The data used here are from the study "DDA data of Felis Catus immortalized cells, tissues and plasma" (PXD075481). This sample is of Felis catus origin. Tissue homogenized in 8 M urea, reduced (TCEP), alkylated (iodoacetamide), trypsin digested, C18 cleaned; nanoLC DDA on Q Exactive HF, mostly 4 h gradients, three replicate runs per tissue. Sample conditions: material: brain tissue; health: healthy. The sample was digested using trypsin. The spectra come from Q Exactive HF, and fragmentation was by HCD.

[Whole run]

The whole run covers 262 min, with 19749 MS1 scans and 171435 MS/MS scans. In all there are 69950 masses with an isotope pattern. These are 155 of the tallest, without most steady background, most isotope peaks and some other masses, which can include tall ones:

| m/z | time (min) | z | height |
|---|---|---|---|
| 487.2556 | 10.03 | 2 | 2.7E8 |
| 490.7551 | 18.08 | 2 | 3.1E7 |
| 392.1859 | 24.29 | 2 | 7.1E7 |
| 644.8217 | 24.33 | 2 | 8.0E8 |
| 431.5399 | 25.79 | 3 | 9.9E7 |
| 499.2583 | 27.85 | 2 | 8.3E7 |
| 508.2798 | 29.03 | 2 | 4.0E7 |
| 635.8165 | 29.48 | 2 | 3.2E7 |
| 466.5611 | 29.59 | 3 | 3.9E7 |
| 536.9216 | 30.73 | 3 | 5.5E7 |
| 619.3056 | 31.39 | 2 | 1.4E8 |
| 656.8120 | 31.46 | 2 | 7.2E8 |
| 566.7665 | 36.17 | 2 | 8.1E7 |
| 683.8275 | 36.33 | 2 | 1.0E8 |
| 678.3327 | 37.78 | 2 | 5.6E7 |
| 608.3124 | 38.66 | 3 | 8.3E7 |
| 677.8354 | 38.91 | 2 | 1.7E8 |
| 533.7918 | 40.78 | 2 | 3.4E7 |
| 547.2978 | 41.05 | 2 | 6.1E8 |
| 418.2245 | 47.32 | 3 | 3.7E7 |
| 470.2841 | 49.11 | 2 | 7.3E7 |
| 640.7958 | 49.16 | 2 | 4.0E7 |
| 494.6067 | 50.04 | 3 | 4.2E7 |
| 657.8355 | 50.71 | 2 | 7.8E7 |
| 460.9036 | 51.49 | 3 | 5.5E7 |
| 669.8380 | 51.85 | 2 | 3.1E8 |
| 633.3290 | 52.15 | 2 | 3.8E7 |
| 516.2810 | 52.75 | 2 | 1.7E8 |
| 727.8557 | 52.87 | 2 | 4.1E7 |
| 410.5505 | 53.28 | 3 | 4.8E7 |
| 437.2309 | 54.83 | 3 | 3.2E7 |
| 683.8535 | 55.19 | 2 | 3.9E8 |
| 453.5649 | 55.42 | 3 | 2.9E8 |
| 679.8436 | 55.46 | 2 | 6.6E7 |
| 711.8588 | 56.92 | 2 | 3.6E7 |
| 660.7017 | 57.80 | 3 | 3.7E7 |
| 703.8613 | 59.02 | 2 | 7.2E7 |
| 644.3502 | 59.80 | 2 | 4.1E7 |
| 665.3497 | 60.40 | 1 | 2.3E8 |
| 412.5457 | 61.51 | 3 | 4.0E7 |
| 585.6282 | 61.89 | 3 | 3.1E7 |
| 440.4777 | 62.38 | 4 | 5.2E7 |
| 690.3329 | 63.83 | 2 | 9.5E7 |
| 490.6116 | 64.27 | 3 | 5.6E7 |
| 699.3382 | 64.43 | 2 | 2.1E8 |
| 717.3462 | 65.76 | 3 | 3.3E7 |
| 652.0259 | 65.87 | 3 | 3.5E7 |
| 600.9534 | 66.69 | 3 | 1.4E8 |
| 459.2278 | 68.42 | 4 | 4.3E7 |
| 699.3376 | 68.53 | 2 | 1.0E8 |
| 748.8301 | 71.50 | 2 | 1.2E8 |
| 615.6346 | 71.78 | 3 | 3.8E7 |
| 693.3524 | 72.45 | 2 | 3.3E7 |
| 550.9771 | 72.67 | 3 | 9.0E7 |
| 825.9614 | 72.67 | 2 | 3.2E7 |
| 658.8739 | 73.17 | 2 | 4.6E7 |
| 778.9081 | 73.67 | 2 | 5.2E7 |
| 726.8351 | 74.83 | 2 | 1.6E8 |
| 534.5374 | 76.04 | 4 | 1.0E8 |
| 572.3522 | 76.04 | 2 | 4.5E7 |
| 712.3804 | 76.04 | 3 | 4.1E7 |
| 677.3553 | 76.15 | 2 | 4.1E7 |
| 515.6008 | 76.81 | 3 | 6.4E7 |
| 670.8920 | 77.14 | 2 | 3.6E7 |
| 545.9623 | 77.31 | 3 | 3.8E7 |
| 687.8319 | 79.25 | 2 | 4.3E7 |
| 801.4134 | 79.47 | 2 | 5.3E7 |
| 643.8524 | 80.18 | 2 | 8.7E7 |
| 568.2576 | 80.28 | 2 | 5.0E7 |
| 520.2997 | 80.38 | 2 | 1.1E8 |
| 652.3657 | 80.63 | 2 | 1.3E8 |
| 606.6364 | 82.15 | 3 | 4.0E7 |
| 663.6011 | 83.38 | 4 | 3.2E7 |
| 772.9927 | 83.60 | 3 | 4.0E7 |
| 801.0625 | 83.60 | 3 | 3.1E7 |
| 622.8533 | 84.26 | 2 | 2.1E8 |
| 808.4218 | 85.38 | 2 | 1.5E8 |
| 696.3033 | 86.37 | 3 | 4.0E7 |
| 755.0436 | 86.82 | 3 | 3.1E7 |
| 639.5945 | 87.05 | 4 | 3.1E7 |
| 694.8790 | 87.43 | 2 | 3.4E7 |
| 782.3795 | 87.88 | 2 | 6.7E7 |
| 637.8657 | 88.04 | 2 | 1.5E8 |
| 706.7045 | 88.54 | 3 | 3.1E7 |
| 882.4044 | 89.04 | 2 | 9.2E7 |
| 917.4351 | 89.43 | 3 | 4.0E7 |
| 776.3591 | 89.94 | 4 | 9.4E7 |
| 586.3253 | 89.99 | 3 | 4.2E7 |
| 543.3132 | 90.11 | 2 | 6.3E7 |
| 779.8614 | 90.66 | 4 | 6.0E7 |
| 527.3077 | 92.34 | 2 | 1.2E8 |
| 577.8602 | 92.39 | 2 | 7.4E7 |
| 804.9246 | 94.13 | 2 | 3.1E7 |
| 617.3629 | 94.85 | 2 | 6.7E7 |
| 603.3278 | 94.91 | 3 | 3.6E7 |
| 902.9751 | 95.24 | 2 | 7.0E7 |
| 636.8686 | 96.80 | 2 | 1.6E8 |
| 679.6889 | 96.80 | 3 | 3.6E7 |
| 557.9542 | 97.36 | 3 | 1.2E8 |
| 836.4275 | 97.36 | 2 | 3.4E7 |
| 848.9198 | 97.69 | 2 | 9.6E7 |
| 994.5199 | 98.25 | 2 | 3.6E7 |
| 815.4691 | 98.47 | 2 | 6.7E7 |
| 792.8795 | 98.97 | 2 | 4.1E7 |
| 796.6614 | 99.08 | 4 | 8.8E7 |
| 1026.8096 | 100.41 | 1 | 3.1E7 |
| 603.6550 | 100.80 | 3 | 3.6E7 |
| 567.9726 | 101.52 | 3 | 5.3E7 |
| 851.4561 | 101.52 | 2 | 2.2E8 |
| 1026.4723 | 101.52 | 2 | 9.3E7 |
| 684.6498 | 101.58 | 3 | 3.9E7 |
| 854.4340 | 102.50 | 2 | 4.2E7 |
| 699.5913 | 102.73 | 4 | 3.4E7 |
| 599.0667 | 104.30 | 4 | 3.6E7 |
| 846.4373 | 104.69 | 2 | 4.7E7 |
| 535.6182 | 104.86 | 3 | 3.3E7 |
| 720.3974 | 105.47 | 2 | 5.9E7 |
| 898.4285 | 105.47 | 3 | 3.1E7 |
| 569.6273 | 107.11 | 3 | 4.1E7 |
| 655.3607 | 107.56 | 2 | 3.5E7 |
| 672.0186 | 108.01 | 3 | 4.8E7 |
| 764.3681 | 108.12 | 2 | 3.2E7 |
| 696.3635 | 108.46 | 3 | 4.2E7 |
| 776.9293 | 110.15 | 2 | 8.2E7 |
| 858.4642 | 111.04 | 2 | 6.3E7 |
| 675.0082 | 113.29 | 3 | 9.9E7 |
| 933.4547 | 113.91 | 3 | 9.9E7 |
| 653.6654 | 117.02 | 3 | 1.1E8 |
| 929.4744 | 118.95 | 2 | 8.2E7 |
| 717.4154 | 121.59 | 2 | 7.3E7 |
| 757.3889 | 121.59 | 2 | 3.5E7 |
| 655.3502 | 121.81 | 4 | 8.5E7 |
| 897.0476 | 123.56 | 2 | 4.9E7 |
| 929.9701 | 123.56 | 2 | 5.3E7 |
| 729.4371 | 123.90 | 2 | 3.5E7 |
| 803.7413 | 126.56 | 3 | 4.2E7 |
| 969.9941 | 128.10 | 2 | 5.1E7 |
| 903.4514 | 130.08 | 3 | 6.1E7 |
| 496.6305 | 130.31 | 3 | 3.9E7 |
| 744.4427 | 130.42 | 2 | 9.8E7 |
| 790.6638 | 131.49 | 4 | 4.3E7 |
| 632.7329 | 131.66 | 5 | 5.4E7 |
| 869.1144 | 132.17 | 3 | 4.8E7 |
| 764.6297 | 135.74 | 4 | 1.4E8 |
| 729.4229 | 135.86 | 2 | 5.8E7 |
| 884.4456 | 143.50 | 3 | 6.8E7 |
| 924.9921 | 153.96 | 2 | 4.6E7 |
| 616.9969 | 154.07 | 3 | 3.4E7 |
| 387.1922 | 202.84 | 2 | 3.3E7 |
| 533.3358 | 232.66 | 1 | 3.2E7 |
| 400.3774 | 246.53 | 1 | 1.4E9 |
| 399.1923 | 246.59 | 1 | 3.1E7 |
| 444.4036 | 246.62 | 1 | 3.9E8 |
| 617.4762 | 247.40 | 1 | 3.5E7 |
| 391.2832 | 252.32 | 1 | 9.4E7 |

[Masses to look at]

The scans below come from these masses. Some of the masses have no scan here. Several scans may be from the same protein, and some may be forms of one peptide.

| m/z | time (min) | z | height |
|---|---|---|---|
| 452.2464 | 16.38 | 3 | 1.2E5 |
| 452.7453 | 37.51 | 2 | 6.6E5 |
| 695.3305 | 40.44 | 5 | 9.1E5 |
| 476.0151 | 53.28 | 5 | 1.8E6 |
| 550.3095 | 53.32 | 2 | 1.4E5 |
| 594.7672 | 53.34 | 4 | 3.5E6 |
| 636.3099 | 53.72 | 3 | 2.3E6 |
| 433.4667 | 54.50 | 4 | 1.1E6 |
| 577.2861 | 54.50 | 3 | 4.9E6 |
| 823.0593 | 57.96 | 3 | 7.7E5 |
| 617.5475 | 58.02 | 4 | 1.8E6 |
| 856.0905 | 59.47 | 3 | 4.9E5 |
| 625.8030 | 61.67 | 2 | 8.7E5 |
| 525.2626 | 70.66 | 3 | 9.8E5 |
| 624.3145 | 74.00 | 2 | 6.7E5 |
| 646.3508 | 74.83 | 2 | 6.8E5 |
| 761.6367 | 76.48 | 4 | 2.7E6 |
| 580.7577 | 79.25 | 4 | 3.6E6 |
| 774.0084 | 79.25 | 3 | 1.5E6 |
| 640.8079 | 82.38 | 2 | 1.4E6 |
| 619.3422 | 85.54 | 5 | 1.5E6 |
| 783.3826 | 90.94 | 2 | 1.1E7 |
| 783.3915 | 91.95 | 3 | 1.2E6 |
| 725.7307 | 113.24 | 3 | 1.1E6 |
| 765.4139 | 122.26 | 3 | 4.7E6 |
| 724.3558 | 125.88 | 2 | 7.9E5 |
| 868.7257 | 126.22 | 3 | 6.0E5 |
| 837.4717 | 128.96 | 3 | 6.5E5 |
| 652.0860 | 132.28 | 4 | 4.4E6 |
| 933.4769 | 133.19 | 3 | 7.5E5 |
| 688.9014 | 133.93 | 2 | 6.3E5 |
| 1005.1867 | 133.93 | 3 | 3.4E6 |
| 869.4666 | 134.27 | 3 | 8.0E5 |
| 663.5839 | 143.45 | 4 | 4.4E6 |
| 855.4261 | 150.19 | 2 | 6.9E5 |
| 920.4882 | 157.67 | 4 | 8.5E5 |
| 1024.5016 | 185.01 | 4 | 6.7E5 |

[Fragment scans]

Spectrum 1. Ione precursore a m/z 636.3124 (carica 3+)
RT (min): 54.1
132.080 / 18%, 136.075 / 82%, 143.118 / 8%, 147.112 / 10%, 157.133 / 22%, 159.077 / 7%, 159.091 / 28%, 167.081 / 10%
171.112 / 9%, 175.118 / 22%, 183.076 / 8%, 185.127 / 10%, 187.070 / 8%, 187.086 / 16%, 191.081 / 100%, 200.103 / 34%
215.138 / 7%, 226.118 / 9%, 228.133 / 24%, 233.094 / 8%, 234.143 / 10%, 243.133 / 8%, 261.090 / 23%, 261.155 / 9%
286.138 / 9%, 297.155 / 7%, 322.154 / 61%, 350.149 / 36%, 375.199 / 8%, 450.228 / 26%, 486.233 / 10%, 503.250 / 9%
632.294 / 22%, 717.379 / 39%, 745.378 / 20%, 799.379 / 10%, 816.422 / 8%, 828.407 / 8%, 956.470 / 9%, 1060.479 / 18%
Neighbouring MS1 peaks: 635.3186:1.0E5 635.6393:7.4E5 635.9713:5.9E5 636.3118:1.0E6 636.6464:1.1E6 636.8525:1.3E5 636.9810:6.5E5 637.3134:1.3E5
Shortlist:
- YWALGQKDEALEQNNK: confident, 99%
From: Microtubule associated protein 1A (MAP1A, A0ABI7Z5R3)
Annotation:
136.075 Y immonium
143.118 internal LG-CO
147.112 y1+
157.133 internal AL-CO
159.091 W immonium
171.112 internal LG
185.127 internal AL
215.138 internal LE-CO
243.133 internal LE
261.155 y2+
322.154 a2+
350.149 b2+
375.199 y3+
486.233 y4-NH3+
503.250 y4+
632.294 y5+
745.378 y6+
799.379 y7-NH3+
816.422 y7+
1060.479 y9+

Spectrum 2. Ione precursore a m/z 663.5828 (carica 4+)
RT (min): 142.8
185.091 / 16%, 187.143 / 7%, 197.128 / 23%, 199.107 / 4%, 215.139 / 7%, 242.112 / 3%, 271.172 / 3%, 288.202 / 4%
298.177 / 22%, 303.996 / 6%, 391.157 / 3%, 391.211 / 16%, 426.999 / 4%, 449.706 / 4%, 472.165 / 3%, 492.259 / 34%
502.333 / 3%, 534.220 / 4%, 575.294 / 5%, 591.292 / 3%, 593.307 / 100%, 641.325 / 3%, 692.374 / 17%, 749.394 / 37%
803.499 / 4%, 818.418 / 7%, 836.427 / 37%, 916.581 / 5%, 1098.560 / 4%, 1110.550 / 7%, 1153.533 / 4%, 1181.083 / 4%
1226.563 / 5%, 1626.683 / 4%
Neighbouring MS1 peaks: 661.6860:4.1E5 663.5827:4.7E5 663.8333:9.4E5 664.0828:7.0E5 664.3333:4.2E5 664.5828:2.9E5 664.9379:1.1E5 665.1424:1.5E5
Shortlist:
- LTTPTYGDLNHLVSATMSGVTTCLR: fairly confident, 90%
From: Tubulin beta chain (TUBB2B, M3WL14)
Annotation:
187.143 a2+
197.128 b2-H2O+
199.107 internal TP
215.139 b2+
271.172 y2-NH3+
288.202 y2+
298.177 b3-H2O+
391.211 y3+
492.259 y4+
534.220 internal PTYGD
575.294 y5-H2O+
593.307 y5+
692.374 y6+
749.394 y7+
818.418 y8-H2O+
836.427 y8+

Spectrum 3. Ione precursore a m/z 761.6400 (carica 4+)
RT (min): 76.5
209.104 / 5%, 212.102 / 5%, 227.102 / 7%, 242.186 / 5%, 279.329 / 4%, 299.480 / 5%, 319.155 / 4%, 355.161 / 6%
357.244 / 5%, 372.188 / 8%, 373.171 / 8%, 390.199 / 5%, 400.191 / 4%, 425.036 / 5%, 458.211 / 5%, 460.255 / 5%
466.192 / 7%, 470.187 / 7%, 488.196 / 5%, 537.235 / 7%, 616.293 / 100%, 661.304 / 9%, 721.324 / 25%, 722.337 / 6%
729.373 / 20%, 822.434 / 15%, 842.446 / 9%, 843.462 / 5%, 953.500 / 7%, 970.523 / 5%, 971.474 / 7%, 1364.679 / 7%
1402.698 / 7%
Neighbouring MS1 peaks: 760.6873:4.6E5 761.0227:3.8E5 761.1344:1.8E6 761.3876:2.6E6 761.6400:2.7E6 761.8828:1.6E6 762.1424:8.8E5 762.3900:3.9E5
Shortlist:
- SPHAQEAPVSIVGEHTGC[+57.0215]TIQLLPEQDK picked at isotope +2: fairly confident, 90%
From: Microtubule associated protein 1A (MAP1A, A0ABI7Z5R3)
Annotation:
209.104 internal HA
227.102 internal PE
355.161 internal PEQ
372.188 y3-H2O+
373.171 y3-NH3+
390.199 y3+
470.187 internal PEQD
616.293 y5+
721.324 b7+
729.373 y6+
842.446 y7+
953.500 y8-NH3+
970.523 y8+
1402.698 b14+

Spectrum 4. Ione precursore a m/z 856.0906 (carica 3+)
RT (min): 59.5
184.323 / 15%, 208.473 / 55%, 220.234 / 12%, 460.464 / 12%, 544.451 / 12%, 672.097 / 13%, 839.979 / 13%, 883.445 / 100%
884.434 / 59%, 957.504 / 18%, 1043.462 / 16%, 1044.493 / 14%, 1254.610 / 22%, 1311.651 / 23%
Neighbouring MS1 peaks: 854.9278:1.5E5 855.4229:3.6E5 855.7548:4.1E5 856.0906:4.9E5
Shortlist:
- SSRPDTLLSPEQPLC[+57.0215]PGGASGGQPR picked at isotope +2: tentative, 60%
From: Microtubule associated protein 1A (MAP1A, A0ABI7Z5R3), if the peptide is right
Annotation:
883.445 y10+
957.504 b9+
1043.462 y11+
1311.651 b12+

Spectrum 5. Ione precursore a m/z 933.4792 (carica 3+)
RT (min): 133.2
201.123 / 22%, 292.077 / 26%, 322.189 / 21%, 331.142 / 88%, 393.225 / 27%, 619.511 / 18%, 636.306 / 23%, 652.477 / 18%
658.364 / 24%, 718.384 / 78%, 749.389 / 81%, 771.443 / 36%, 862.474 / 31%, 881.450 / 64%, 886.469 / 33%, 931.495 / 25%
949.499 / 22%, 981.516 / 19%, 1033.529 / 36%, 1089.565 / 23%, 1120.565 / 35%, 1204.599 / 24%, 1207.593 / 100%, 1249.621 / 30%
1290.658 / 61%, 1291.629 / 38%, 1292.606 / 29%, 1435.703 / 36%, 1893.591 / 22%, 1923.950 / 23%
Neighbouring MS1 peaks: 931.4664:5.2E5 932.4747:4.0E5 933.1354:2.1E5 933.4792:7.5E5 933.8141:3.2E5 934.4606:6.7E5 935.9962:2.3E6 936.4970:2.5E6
Shortlist:
- AHLEQGILSWNIDLSSFDLNQQLR picked at isotope +1: confident, 98%
From: Microtubule associated protein 1A (MAP1A, A0ABI7Z5R3)
Annotation:
201.123 internal LS
322.189 b3+
636.306 b6+
658.364 y5+
749.389 b7+
771.443 y6+
862.474 b8+
886.469 y7+
931.495 b9-H2O+
949.499 b9+
1033.529 y8+
1120.565 y9+
1207.593 y10+
1249.621 b11+
1435.703 y12+

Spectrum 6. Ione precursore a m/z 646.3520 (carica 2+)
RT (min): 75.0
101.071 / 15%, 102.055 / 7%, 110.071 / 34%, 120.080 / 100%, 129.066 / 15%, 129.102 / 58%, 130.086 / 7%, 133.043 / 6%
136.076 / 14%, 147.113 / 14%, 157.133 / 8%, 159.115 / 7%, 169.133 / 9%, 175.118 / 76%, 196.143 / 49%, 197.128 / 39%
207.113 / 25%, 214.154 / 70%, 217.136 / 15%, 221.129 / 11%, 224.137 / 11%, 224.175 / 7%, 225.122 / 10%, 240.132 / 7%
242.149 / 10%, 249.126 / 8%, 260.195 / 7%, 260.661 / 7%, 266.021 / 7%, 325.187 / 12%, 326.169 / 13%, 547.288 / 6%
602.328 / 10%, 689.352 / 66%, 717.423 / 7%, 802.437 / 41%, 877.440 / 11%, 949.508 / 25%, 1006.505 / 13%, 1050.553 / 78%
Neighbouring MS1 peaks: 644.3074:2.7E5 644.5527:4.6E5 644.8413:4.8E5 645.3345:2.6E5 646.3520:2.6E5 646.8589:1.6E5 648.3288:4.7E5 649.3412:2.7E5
Shortlist:
- QITFLSAQIDR: confident, 99%
From: Regulator of G protein signaling 6 (RGS6, A0ABI7Y724)
Annotation:
101.071 a1+
120.080 F immonium
175.118 y1+
214.154 a2+
224.137 b2-H2O+
225.122 b2-NH3+
242.149 b2+
325.187 b3-H2O+
326.169 b3-NH3+
602.328 y5+
689.352 y6+
802.437 y7+
949.508 y8+
1050.553 y9+

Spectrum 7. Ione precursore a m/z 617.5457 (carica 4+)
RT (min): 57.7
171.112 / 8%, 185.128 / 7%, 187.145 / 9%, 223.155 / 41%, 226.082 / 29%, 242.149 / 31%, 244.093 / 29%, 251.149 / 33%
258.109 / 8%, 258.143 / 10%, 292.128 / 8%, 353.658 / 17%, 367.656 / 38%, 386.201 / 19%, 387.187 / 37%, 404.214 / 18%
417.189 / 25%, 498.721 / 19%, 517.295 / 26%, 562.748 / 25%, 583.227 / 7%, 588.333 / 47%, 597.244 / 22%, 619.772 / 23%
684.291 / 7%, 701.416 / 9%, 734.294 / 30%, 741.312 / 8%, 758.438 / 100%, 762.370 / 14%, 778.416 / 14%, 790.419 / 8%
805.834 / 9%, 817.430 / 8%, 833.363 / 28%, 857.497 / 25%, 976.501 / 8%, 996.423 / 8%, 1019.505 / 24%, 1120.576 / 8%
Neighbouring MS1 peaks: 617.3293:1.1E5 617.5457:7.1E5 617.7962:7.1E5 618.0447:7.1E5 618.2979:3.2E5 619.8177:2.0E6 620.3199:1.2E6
Shortlist:
- HIDC[+57.0215]AHVYQNENEVGLAIQEK: confident, 99%
From: NADP-dependent oxidoreductase domain-containing protein (AKR1B1, A0ABI7WVV1)
Annotation:
171.112 internal GL
185.128 internal LA
223.155 a2+
226.082 internal NE-H2O
242.149 internal IQ
244.093 internal NE
251.149 b2+
258.109 internal QE
258.143 y2-H2O+
292.128 internal YQ
367.656 b6++
386.201 y3-H2O+
387.187 y3-NH3+
404.214 y3+
417.189 b7++
498.721 b8++
517.295 y4+
562.748 b9++
588.333 y5+
597.244 b5+
619.772 b10++
684.291 b11++
701.416 y6+
734.294 b6+
741.312 b12++
758.438 y7+
805.834 b13++
833.363 b7+
857.497 y8+
996.423 b8+

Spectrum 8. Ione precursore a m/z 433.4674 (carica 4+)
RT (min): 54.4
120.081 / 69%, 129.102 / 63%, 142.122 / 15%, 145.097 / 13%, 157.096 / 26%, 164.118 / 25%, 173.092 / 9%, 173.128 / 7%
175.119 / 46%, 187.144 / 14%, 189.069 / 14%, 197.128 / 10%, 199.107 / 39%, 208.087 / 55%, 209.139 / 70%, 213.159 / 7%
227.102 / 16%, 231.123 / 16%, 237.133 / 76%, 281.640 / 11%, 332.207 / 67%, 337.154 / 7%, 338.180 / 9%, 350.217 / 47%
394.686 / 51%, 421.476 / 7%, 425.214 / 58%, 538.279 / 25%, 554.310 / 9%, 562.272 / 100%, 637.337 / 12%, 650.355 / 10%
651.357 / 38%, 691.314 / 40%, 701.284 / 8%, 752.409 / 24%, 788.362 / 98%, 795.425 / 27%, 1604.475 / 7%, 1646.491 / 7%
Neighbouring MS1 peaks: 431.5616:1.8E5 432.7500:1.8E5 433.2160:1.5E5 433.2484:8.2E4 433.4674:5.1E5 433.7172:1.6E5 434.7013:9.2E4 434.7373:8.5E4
Shortlist:
- HVIFGTMGVPEHSYR picked at isotope +1: confident, 99%
From: Thy-1 membrane glycoprotein (THY1, A0ABI7YUA5)
Annotation:
120.081 F immonium
129.102 internal GV-CO
157.096 internal GV
175.119 y1+
189.069 internal MG
197.128 internal VP
199.107 internal PE-CO
209.139 a2+
213.159 internal VI
227.102 internal PE
237.133 b2+
281.640 y4++
332.207 b3-H2O+
337.154 y5-H2O++
338.180 y2+
350.217 b3+
394.686 y6++
425.214 y3+
554.310 b5+
562.272 y4+
637.337 b6-H2O+
691.314 y5+
788.362 y6+

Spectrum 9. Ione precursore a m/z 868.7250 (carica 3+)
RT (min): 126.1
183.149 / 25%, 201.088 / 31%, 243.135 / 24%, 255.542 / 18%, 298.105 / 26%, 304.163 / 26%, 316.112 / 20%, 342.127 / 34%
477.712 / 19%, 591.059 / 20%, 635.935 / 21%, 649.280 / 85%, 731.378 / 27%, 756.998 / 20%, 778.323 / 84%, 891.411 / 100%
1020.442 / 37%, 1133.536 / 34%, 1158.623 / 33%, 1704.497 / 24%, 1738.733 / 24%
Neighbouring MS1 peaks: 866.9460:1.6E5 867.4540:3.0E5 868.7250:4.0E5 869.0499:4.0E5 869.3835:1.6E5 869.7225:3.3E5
Shortlist:
- EADMPDEVNIDELLELESEEER: fairly confident, 90%
From: Protein phosphatase 1 regulatory subunit 14 (PPP1R14A, A0ABI7X2N8)
Annotation:
201.088 b2+
243.135 internal EL
298.105 b3-H2O+
304.163 y2+
316.112 b3+
649.280 y5+
778.323 y6+
891.411 y7+
1020.442 y8+
1133.536 y9+

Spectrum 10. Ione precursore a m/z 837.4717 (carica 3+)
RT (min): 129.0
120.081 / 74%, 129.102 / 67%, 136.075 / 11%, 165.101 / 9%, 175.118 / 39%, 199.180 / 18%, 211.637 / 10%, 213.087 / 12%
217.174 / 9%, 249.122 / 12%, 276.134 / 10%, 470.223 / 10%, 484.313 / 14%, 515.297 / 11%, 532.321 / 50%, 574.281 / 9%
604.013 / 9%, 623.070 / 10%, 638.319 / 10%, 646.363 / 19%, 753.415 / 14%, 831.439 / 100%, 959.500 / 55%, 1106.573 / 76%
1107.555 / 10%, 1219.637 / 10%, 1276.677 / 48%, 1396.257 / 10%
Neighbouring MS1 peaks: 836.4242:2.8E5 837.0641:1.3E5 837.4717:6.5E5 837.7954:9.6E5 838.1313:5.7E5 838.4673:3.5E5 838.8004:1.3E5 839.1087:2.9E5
Shortlist:
- IIKEPAPDSGLLGLFQGQNPLFR: fairly confident, 90%
From: Isochorismatase domain containing 2 (A0ABI7ZZG6)
Annotation:
120.081 F immonium
175.118 y1+
199.180 a2+
213.087 internal PD
276.134 internal FQ
470.223 internal PDSGL
484.313 b4+
515.297 y4-NH3+
532.321 y4+
646.363 y5+
831.439 y7+
959.500 y8+
1106.573 y9+
1219.637 y10+
1276.677 y11+

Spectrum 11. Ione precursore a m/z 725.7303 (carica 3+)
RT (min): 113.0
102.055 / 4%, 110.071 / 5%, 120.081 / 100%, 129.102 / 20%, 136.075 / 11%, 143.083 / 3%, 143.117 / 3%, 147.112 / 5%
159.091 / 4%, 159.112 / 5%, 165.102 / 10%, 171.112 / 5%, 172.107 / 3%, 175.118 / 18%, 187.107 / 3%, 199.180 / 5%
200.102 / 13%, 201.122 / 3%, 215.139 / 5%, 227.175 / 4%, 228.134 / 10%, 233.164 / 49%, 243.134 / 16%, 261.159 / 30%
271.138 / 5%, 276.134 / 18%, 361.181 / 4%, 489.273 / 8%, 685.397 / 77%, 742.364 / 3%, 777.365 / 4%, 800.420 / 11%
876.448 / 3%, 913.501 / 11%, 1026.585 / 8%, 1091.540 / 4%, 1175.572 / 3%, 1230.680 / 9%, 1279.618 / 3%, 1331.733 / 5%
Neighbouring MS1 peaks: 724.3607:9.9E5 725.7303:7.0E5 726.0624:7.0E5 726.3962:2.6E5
Shortlist:
- FLLEAQAATGFLLDPVKGER: confident, 99%
From: Plectin (PYGM, A0ABI7VTX6)
Annotation:
102.055 E immonium
120.081 F immonium
172.107 internal AQ-CO
175.118 y1+
199.180 internal LL-CO
200.102 internal AQ
215.139 internal LE-CO
227.175 internal LL
233.164 a2+
243.134 internal LE
261.159 b2+
271.138 internal AQA
361.181 y3+
489.273 y4+
685.397 y6+
800.420 y7+
913.501 y8+
1026.585 y9+
1230.680 y11+
1331.733 y12+

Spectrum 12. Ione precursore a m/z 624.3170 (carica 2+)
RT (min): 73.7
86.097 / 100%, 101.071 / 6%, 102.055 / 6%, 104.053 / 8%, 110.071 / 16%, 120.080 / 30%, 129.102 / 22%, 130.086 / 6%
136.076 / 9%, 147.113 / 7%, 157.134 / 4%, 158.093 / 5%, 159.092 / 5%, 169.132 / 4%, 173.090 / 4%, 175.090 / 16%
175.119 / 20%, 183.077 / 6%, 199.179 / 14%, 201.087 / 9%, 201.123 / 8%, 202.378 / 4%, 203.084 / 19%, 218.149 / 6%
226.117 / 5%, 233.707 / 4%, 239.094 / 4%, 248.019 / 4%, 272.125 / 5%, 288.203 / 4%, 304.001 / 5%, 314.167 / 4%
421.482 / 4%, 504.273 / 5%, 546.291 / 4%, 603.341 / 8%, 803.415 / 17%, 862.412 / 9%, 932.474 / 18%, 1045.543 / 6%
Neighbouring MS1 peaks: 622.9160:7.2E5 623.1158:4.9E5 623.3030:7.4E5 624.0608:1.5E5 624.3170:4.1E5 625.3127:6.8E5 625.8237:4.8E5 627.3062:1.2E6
Shortlist:
- MALEAEVSELR: confident, 99%
From: Myosin heavy chain 14 (MYH14, A0ABI8A7B1)
Annotation:
86.097 L/I immonium
102.055 E immonium
104.053 M immonium
158.093 y1-NH3+
173.090 internal EA-CO
175.090 a2+
175.119 y1+
183.077 internal EA-H2O
201.087 internal EA
203.084 b2+
288.203 y2+
314.167 internal ALE
504.273 y4+
603.341 y5+
803.415 y7+
932.474 y8+
1045.543 y9+

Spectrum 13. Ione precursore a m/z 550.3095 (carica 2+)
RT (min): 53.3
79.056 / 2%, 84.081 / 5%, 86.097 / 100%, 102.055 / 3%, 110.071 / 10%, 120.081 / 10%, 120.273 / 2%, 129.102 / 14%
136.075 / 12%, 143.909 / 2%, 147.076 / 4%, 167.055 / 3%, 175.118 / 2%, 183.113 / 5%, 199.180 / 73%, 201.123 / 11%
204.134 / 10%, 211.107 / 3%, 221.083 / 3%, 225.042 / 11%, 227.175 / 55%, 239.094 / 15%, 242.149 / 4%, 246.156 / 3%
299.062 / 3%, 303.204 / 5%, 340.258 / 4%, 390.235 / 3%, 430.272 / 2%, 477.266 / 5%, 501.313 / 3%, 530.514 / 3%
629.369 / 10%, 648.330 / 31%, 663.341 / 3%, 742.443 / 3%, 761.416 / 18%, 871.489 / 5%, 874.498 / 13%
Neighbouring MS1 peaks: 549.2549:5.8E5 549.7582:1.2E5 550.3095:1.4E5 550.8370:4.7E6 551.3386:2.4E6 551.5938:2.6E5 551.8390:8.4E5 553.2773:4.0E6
Shortlist:
- EVELQAALAR: confident, 99%
From: Myosin heavy chain 14 (MYH14, A0ABI8A7B1)
Annotation:
86.097 L/I immonium
102.055 a1+
175.118 y1+
201.123 a2+
211.107 b2-H2O+
246.156 y2+
430.272 y4+
477.266 y9-NH3++
501.313 y5+
629.369 y6+
742.443 y7+
871.489 y8+

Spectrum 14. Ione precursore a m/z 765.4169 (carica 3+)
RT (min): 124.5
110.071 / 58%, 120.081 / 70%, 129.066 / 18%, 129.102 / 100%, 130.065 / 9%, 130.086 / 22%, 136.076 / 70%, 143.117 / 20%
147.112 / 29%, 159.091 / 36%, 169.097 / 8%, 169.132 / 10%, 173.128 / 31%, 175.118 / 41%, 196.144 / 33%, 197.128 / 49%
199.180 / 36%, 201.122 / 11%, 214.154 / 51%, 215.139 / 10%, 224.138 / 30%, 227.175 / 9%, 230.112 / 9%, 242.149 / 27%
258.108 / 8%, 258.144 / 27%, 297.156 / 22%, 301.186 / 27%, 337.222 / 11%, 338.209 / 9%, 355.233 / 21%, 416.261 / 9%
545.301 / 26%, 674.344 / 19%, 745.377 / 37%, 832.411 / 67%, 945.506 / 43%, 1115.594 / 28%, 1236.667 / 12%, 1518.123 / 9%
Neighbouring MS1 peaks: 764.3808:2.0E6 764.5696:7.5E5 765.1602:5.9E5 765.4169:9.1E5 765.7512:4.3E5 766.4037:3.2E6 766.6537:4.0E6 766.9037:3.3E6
Shortlist:
- KVPAQWLQEVGILSAEELQR: fairly confident, 90%
From: Plectin (PYGM, A0ABI7VTX6)
Annotation:
159.091 W immonium
175.118 y1+
297.156 internal PAQ
416.261 y3+
545.301 y4+
674.344 y5+
745.377 y6+
832.411 y7+
1115.594 y10+
1236.667 b11+

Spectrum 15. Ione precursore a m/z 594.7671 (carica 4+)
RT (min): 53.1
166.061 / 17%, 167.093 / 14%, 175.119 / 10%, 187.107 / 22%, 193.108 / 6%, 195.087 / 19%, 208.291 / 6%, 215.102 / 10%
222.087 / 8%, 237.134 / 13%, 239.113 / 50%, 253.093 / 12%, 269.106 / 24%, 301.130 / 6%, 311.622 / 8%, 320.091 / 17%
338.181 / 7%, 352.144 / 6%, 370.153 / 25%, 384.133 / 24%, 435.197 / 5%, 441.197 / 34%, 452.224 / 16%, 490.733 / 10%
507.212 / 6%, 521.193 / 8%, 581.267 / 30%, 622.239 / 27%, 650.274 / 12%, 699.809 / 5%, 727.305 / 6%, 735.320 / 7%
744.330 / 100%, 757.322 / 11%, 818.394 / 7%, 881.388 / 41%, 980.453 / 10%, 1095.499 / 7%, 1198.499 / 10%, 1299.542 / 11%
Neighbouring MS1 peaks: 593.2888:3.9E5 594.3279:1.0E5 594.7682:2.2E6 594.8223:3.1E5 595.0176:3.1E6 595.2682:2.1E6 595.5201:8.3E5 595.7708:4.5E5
Shortlist:
- THMHDLKDVTCDVHYENYR: confident, 99%
From: Septin (SEPTIN5, A0ABI7YMP8)
Annotation:
175.119 y1+
187.107 internal DV-CO
215.102 internal DV
237.134 internal VH
239.113 b2+
253.093 internal HD
269.106 internal HM
301.130 internal HY
311.622 b5++
320.091 internal TCD
338.181 y2+
352.144 b3-H2O+
370.153 b3+
384.133 internal MHD
435.197 y3-NH3+
441.197 y6++
452.224 y3+
490.733 y7++
507.212 b4+
521.193 internal HMHD
581.267 y4+
622.239 b5+
650.274 y10++
699.809 y11++
727.305 y5-NH3+
735.320 b6+
744.330 y5+
757.322 y12++
881.388 y6+
980.453 y7+
1198.499 y9+
1299.542 y10+

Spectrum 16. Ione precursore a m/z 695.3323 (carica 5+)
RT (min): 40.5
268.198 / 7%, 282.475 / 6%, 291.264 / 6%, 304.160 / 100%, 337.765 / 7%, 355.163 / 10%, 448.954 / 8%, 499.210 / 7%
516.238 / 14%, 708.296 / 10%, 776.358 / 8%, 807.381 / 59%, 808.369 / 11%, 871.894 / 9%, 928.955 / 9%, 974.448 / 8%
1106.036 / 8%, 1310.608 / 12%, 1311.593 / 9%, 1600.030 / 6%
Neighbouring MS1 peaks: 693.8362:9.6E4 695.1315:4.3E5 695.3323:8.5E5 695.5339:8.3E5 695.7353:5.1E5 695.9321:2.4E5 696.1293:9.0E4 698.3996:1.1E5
Shortlist:
- VPEAGESHPTKEPEQIEPEQREPTPYPDER picked at isotope +1: tentative, 55%
From: Microtubule associated protein 1A (MAP1A, A0ABI7Z5R3), if the peptide is right
Annotation:
304.160 y2+
499.210 y4-NH3+
516.238 y4+
776.358 y6+
807.381 y13++
871.894 y14++
974.448 y8+

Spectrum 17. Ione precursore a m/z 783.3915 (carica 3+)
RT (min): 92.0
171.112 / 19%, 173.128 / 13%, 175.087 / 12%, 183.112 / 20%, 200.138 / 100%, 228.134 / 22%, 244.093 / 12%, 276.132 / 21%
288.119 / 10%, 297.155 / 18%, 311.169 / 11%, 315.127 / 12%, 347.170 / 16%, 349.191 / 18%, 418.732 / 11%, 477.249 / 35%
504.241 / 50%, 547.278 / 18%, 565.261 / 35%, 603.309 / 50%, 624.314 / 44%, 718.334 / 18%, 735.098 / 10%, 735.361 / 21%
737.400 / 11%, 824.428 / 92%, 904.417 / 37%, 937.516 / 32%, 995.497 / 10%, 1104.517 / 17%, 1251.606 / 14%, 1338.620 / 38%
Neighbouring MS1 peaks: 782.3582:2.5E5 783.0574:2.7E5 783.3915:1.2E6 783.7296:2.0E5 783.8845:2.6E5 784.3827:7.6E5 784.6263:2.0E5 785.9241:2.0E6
Shortlist:
- AVTGYKDPYTGEQISLFQAMK picked at isotope +1: fairly confident, 90%
From: Plectin (PYGM, A0ABI7VTX6)
Annotation:
171.112 b2+
276.132 internal FQ
288.119 internal TGE
311.169 b4-H2O+
315.127 internal GEQ
347.170 internal FQA
349.191 y3+
477.249 y4+
603.309 b6-NH3+
624.314 y5+
718.334 b7-NH3+
735.361 b7+
737.400 y6+
824.428 y7+
937.516 y8+
995.497 b9+

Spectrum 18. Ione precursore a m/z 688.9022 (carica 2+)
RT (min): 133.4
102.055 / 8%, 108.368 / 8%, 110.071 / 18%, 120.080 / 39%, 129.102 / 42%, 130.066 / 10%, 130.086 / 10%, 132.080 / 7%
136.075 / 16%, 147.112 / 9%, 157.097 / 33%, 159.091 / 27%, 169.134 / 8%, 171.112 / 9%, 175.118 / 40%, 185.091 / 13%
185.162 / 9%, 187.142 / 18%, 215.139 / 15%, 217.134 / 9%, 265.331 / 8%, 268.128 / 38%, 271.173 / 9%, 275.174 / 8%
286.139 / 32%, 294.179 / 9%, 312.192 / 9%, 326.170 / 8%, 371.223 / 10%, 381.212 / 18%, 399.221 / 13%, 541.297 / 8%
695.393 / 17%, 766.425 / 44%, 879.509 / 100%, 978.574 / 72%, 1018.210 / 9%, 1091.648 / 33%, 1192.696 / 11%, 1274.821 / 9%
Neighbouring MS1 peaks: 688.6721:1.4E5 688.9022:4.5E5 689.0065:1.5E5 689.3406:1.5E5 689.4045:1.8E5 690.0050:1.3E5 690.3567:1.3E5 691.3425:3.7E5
Shortlist:
- SPTLVIAYLMLR: confident, 99%
From: Dual specificity protein phosphatase (DUSP3, A0ABI7YGV1)
Annotation:
136.075 Y immonium
157.097 a2+
175.118 y1+
185.091 b2+
187.142 internal TL-CO
215.139 internal TL
268.128 b3-H2O+
271.173 y2-NH3+
286.139 b3+
294.179 internal PTL-H2O
312.192 internal PTL
381.212 b4-H2O+
399.221 b4+
695.393 y5+
766.425 y6+
879.509 y7+
978.574 y8+
1091.648 y9+
1192.696 y10+

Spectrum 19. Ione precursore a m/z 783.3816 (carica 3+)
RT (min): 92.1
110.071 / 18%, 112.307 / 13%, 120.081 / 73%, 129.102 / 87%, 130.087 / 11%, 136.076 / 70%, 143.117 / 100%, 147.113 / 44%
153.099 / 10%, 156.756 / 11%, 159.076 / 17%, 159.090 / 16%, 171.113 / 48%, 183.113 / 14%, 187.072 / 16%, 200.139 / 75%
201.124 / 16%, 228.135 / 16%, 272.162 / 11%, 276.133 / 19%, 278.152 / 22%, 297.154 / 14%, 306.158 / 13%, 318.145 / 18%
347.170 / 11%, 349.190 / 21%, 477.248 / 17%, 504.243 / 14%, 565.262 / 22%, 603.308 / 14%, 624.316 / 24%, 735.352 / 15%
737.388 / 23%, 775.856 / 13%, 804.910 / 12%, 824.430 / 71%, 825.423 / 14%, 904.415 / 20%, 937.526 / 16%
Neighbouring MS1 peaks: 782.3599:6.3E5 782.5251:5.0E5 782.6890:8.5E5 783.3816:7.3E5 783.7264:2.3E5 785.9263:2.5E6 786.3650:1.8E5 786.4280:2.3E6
Shortlist:
- AVTGYTDPYTGERISLFQAMK: fairly confident, 90%
From: a variant or close relative of Plectin (PYGM, A0ABI7VTX6)
Annotation:
120.081 F immonium
129.102 y1-H2O+
130.087 y1-NH3+
136.076 Y immonium
143.117 a2+
147.113 y1+
159.076 internal TG
171.113 b2+
183.113 internal VT-H2O
187.072 internal GE
201.124 internal VT
272.162 b3+
276.133 internal FQ
278.152 y2+
347.170 internal FQA
349.190 y3+
477.248 y4+
624.316 y5+
824.430 y7+
937.526 y8+

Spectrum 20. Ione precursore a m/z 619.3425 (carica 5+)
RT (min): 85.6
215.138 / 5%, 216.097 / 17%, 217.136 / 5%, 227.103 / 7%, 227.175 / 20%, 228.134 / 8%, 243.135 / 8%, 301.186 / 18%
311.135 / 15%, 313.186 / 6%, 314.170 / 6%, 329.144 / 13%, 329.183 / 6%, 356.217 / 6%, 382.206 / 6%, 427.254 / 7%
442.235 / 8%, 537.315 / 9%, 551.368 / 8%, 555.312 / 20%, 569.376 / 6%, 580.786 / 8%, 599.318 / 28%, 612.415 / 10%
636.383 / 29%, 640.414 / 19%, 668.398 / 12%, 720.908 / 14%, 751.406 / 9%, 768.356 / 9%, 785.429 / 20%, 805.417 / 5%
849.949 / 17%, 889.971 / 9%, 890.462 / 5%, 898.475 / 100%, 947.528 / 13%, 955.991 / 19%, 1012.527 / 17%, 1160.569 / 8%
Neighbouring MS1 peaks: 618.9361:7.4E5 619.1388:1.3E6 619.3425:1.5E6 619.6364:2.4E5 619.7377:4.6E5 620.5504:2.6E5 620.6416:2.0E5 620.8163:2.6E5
Shortlist:
- LLEAQIATGGIIDPEESHRLPVDVAYKR picked at isotope +2: confident, 99%
From: Plectin (PYGM, A0ABI7VTX6)
Annotation:
215.138 internal LE-CO
216.097 internal TGG
227.103 internal PE
227.175 b2+
228.134 internal GGI
243.135 internal LE
311.135 internal EAQ-H2O
313.186 internal AQI
314.170 internal LEA
329.144 internal EAQ
329.183 internal TGGI
356.217 b3+
427.254 b4+
537.315 y4+
555.312 b5+
599.318 y15+++
636.383 y5+
668.398 b6+
720.908 y12++
751.406 y6+
785.429 y13++
849.949 y14++
889.971 y15-NH3++
898.475 y15++
947.528 y8+
955.991 y16++
1012.527 y17++

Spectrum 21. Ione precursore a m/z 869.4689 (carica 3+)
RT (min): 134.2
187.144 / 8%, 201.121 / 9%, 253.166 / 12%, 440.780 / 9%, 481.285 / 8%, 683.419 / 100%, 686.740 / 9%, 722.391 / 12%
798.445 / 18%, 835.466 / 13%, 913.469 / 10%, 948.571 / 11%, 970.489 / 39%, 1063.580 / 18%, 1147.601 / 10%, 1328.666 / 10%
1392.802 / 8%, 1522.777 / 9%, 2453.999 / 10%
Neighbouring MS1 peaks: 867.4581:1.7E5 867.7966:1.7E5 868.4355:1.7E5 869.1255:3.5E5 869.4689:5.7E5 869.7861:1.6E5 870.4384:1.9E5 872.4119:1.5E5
Shortlist:
- LRPNPGSLLDTIEDLGDDPALNLR picked at isotope +2: fairly confident, 90%
From: Receptor expression-enhancing protein (REEP2, A0ABI7YS63)
Annotation:
201.121 internal SL
253.166 b2-NH3+
481.285 b4+
683.419 y6+
722.391 b7+
798.445 y7+
835.466 b8+
913.469 y8+
948.571 b9+
970.489 y9+
1063.580 b10+
1147.601 b11-NH3+

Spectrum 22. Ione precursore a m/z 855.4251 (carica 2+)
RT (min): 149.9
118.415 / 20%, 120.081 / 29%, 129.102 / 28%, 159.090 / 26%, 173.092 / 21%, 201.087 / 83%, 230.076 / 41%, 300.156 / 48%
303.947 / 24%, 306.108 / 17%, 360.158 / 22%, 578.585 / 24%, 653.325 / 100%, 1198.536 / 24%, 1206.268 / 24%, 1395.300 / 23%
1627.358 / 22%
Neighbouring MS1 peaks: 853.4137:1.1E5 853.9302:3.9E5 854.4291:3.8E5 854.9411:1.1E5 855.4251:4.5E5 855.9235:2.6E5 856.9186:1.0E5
Shortlist:
- EAVVLPMWMPDFFK: fairly confident, 90%
From: Multifunctional fusion protein (KATNAL1, A0ABI7ZYF9)
Annotation:
120.081 F immonium
129.102 y1-H2O+
159.090 W immonium
173.092 a2+
201.087 b2+
300.156 b3+
360.158 internal PDF
653.325 y5+
1198.536 y9+

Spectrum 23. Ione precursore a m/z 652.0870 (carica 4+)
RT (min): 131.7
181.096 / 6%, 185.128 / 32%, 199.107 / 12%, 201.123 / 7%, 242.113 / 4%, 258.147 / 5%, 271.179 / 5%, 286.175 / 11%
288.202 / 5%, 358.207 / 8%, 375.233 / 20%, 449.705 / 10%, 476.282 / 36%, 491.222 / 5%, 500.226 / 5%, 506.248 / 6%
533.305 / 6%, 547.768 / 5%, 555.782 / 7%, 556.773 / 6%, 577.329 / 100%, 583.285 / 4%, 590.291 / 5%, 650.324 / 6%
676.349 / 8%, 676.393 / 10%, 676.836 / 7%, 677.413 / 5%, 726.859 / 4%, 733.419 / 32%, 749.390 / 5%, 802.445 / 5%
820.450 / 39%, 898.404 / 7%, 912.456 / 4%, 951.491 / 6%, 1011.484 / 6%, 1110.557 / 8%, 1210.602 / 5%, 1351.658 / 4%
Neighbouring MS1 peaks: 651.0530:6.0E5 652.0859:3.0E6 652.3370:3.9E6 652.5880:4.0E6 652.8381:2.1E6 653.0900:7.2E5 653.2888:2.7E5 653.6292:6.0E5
Shortlist:
- LAAPSYGDLN[+0.9840]HLVSLTMSGVTTSLR picked at isotope +1: tentative, 60%
- LAAPSYGDLNHLVSLTMSGVTTSLR picked at isotope +2: doubtful, 30%
From: a variant or close relative of Tubulin beta chain (TUBB2B, M3WL14)
Annotation, assuming the first:
185.128 b2+
201.123 internal SL
258.147 internal GVT
271.179 y2-NH3+
288.202 y2+
358.207 y3-NH3+
375.233 y3+
476.282 y4+
577.329 y5+
676.393 y6+
733.419 y7+
802.445 y8-H2O+
820.450 y8+
951.491 y9+
1210.602 y23++

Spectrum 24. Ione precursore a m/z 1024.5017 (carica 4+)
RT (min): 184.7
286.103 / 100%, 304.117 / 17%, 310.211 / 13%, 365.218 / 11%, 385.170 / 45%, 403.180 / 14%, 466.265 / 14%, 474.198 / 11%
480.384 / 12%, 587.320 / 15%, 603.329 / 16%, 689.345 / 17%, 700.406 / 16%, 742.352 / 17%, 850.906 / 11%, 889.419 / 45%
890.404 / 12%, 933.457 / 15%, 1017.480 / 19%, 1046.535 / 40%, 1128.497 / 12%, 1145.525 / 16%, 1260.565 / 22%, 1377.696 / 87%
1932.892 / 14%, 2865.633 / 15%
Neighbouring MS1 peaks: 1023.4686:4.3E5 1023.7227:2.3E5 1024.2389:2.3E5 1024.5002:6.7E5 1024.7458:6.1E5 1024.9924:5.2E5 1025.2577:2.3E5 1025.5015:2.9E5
Shortlist:
- DSTVYTGWTGISLLYLHLYDVFGDPAYLQMAHGYVK picked at isotope +1: tentative, 60%
From: Glutathione S-transferase LANCL1 (LANCL1, A0ABI7Z5W9), if the peptide is right
Annotation:
286.103 b3-H2O+
304.117 b3+
385.170 b4-H2O+
403.180 b4+
466.265 y4+
603.329 y5+
689.345 y12++
933.457 y8+
1046.535 y9+
1377.696 y12+

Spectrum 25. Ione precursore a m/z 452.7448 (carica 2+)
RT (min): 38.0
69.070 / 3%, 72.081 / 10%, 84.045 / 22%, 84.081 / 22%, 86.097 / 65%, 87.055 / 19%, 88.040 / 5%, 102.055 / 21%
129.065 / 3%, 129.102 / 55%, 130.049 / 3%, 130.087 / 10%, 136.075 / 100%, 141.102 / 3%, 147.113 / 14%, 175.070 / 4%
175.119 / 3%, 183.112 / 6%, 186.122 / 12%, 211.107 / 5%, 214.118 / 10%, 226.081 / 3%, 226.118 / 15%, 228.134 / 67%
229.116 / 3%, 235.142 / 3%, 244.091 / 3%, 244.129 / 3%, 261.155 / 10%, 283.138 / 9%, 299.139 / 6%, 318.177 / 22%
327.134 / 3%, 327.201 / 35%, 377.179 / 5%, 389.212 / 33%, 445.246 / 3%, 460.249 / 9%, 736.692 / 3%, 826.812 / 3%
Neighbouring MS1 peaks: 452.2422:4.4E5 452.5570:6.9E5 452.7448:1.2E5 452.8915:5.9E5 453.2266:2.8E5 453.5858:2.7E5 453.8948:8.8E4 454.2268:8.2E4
Shortlist:
- TMIVAQNK: confident, 98%
From: Lymphoid-restricted membrane protein (IRAG2, A0ABI7XS22)
Annotation:
72.081 V immonium
84.045 Q-NH3 immonium
84.081 K-NH3 immonium
86.097 L/I immonium
87.055 N immonium
129.102 y1-H2O+
130.087 y1-NH3+
147.113 y1+
244.129 y2-NH3+
261.155 y2+
389.212 y3+
445.246 b4+
460.249 y4+

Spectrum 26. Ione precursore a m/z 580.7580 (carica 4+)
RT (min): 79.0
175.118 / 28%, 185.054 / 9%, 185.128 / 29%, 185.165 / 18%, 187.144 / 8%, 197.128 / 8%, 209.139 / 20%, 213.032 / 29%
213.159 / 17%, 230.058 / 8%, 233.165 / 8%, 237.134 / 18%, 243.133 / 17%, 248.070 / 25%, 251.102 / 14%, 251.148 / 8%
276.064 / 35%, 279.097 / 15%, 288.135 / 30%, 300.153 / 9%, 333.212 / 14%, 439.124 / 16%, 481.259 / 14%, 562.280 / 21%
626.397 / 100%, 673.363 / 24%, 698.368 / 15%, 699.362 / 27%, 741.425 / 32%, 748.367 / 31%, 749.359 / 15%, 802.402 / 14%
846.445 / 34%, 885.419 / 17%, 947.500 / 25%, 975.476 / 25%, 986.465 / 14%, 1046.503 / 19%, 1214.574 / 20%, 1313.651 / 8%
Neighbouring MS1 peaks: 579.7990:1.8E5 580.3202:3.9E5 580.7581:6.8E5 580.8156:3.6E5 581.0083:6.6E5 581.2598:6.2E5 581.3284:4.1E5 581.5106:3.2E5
Shortlist:
- SC[+57.0215]C[+57.0215]DYALHVDITHWNDSVK: fairly confident, 90%
From: Amidohydrolase-related domain-containing protein (DPYSL3, A0ABI7Z0G8)
Annotation:
230.058 b2-H2O+
248.070 b2+
333.212 y3+
562.280 y5+
748.367 y6+
885.419 y7+
986.465 y8+
1214.574 y10+
1313.651 y11+

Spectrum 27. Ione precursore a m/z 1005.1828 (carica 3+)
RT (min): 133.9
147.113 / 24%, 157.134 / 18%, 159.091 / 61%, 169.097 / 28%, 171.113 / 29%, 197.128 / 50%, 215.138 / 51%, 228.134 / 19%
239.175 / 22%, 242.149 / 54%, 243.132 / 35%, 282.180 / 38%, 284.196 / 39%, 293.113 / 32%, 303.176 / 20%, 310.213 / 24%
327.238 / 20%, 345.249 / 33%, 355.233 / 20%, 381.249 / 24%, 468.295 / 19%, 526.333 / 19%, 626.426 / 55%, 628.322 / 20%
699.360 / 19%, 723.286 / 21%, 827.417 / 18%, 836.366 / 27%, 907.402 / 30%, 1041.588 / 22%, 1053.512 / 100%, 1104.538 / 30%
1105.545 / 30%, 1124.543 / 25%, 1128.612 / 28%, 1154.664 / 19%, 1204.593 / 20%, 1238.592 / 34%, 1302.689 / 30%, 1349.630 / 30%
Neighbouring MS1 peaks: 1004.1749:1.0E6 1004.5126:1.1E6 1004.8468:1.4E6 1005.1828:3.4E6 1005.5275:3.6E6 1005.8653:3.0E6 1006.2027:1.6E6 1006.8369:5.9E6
Shortlist:
- KAQVVDLQAEGYWEELLDTAQPAIVVK: fairly confident, 90%
From: F-box protein 2 (FBXO2, A0ABI8ALC5)
Annotation:
147.113 y1+
159.091 W immonium
282.180 internal PAI
284.196 internal AIV
327.238 y3-H2O+
345.249 y3+
381.249 internal PAIV
526.333 b5+
626.426 y6+
1041.588 y10+
1154.664 y11+
1302.689 b12+

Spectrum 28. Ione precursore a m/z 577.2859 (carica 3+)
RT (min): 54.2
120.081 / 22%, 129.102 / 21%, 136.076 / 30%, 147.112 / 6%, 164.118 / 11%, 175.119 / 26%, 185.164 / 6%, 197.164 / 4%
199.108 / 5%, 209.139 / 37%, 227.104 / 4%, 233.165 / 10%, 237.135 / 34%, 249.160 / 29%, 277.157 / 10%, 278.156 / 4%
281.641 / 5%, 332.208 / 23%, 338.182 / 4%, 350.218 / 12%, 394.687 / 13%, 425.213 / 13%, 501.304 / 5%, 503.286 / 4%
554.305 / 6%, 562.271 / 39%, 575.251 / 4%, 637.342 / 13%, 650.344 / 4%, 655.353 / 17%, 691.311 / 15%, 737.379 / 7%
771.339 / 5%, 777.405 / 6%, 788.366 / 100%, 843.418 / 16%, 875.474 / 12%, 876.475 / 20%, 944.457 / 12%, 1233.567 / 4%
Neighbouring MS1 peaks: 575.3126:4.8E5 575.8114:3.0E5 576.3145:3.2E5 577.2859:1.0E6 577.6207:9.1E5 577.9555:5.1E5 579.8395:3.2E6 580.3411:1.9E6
Shortlist:
- HVIFGTMGVPEHSYR: confident, 99%
From: Thy-1 membrane glycoprotein (THY1, A0ABI7YUA5)
Annotation:
120.081 F immonium
136.076 Y immonium
175.119 y1+
199.108 internal PE-CO
209.139 a2+
227.104 internal PE
237.135 b2+
281.641 y4++
332.208 b3-H2O+
338.182 y2+
350.218 b3+
394.687 y6++
425.213 y3+
554.305 b5+
562.271 y4+
637.342 b6-H2O+
655.353 b6+
691.311 y5+
771.339 y6-NH3+
788.366 y6+
843.418 b8+
944.457 y8+
1233.567 y11+

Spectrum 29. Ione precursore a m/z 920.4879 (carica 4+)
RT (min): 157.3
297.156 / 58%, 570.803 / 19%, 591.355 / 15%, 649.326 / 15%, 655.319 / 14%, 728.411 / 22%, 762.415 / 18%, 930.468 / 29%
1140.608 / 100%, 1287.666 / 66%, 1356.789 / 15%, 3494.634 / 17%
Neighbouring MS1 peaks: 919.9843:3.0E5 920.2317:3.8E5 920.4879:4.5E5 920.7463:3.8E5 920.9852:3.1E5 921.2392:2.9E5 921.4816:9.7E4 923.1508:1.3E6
Shortlist:
- NLSIEDPVEAIHVGSLIAAQGYIFPISDHVLTMK picked at isotope +1: tentative, 55%
From: Regulator of G protein signaling 6 (RGS6, A0ABI7Y724), if the peptide is right
Annotation:
297.156 b3-H2O+
570.803 y10++
591.355 y5+
649.326 internal PISDHV
728.411 y6+
930.468 y8+
1140.608 y10+
1287.666 y11+

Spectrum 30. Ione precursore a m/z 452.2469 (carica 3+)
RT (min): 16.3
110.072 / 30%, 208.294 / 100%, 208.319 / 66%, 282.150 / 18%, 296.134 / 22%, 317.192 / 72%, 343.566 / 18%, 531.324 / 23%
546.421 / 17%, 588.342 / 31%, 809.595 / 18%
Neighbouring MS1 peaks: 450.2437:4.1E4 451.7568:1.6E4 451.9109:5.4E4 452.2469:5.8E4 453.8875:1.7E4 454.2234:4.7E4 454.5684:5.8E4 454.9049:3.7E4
Shortlist:
- ASHLQTQGTLAAR picked at isotope +1: fairly confident, 90%
From: non-specific serine/threonine protein kinase (WNK2, A0ABI7X287)
Annotation:
110.072 H immonium
296.134 b3+
317.192 y3+
531.324 y5+
588.342 y6+

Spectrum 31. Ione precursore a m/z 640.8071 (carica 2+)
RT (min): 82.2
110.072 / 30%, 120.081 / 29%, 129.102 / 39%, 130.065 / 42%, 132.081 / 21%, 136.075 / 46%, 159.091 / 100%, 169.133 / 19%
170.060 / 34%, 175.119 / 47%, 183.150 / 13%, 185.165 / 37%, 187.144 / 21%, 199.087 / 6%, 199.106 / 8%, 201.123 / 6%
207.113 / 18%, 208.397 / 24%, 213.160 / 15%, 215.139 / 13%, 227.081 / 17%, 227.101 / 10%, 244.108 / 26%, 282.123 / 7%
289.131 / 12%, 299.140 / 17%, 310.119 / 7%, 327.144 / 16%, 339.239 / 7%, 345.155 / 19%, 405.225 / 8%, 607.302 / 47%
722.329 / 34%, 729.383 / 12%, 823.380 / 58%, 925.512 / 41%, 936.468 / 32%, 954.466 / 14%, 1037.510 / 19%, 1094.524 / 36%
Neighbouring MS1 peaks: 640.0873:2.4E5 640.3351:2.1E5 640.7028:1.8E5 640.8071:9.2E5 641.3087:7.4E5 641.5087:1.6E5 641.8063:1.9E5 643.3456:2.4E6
Shortlist: not identified

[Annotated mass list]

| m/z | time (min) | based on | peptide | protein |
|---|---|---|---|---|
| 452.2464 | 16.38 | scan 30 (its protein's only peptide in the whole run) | ASHLQTQGTLAAR picked at isotope +1 | WNK2 (rests on one peptide) |
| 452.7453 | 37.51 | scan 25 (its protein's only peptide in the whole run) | TMIVAQNK | IRAG2 (rests on one peptide) |
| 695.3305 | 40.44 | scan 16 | VPEAGESHPTKEPEQIEPEQREPTPYPDER picked at isotope +1 (uncertain) | MAP1A, if the peptide is right |
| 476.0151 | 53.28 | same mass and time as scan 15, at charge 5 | THMHDLKDVTCDVHYENYR | SEPTIN5 |
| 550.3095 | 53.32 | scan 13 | EVELQAALAR | MYH14 |
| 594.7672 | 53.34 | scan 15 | THMHDLKDVTCDVHYENYR | SEPTIN5 |
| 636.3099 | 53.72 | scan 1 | YWALGQKDEALEQNNK | MAP1A |
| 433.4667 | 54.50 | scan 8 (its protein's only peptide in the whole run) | HVIFGTMGVPEHSYR picked at isotope +1 | THY1 (rests on one peptide) |
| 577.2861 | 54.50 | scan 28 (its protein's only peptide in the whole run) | HVIFGTMGVPEHSYR | THY1 (rests on one peptide) |
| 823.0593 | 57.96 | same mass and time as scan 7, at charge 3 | HIDC[+57.0215]AHVYQNENEVGLAIQEK | AKR1B1 |
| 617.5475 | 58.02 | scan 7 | HIDC[+57.0215]AHVYQNENEVGLAIQEK | AKR1B1 |
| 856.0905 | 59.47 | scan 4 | SSRPDTLLSPEQPLC[+57.0215]PGGASGGQPR picked at isotope +2 (uncertain) | MAP1A, if the peptide is right |
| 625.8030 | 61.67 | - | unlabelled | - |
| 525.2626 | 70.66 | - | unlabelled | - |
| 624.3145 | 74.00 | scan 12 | MALEAEVSELR | MYH14 |
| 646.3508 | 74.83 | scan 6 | QITFLSAQIDR | RGS6 |
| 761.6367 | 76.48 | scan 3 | SPHAQEAPVSIVGEHTGC[+57.0215]TIQLLPEQDK picked at isotope +2 | MAP1A |
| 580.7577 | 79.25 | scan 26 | SC[+57.0215]C[+57.0215]DYALHVDITHWNDSVK | DPYSL3 |
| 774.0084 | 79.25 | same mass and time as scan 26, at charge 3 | SC[+57.0215]C[+57.0215]DYALHVDITHWNDSVK | DPYSL3 |
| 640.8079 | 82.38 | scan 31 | unlabelled | - |
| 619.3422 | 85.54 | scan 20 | LLEAQIATGGIIDPEESHRLPVDVAYKR picked at isotope +2 | PYGM |
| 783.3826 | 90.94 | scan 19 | AVTGYTDPYTGERISLFQAMK | a variant or close relative of PYGM |
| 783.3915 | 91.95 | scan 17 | AVTGYKDPYTGEQISLFQAMK picked at isotope +1 | PYGM |
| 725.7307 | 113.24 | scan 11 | FLLEAQAATGFLLDPVKGER | PYGM |
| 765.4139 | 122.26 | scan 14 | KVPAQWLQEVGILSAEELQR | PYGM |
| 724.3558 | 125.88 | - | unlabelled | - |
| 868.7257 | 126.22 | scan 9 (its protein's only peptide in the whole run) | EADMPDEVNIDELLELESEEER | PPP1R14A (rests on one peptide) |
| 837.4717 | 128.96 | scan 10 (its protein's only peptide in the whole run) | IIKEPAPDSGLLGLFQGQNPLFR | Isochorismatase domain containing 2 (A0ABI7ZZG6) (rests on one peptide) |
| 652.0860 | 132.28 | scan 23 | LAAPSYGDLN[+0.9840]HLVSLTMSGVTTSLR picked at isotope +1 (uncertain) | a variant or close relative of TUBB2B |
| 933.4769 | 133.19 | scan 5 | AHLEQGILSWNIDLSSFDLNQQLR picked at isotope +1 | MAP1A |
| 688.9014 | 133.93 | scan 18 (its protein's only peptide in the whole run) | SPTLVIAYLMLR | DUSP3 (rests on one peptide) |
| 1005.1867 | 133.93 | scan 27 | KAQVVDLQAEGYWEELLDTAQPAIVVK | FBXO2 |
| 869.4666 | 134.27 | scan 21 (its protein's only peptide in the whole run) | LRPNPGSLLDTIEDLGDDPALNLR picked at isotope +2 | REEP2 (rests on one peptide) |
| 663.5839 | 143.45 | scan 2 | LTTPTYGDLNHLVSATMSGVTTCLR | TUBB2B |
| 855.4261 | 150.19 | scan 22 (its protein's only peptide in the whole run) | EAVVLPMWMPDFFK | KATNAL1 (rests on one peptide) |
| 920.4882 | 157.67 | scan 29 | NLSIEDPVEAIHVGSLIAAQGYIFPISDHVLTMK picked at isotope +1 (uncertain) | RGS6, if the peptide is right |
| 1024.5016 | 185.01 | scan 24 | DSTVYTGWTGISLLYLHLYDVFGDPAYLQMAHGYVK picked at isotope +1 (uncertain) | LANCL1, if the peptide is right |

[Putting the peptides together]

- Scans 1, 3 and 5: 3 peptides of Microtubule associated protein 1A (MAP1A, A0ABI7Z5R3). These scans cover residues 75-98, 1306-1333 and 1774-1789 of its 3034 residues. Scans 4 and 16 may belong here too.
- Scans 2 and 23: 2 peptides of Tubulin beta chain (TUBB2B, M3WL14) or of its close relatives.
- Scans 11, 14, 17, 19 and 20: 5 peptides of Plectin (PYGM, A0ABI7VTX6) or of its close relatives.
- Scans 12 and 13: 2 peptides of Myosin heavy chain 14 (MYH14, A0ABI8A7B1). These scans cover residues 1057-1066 and 1195-1205 of its 1949 residues.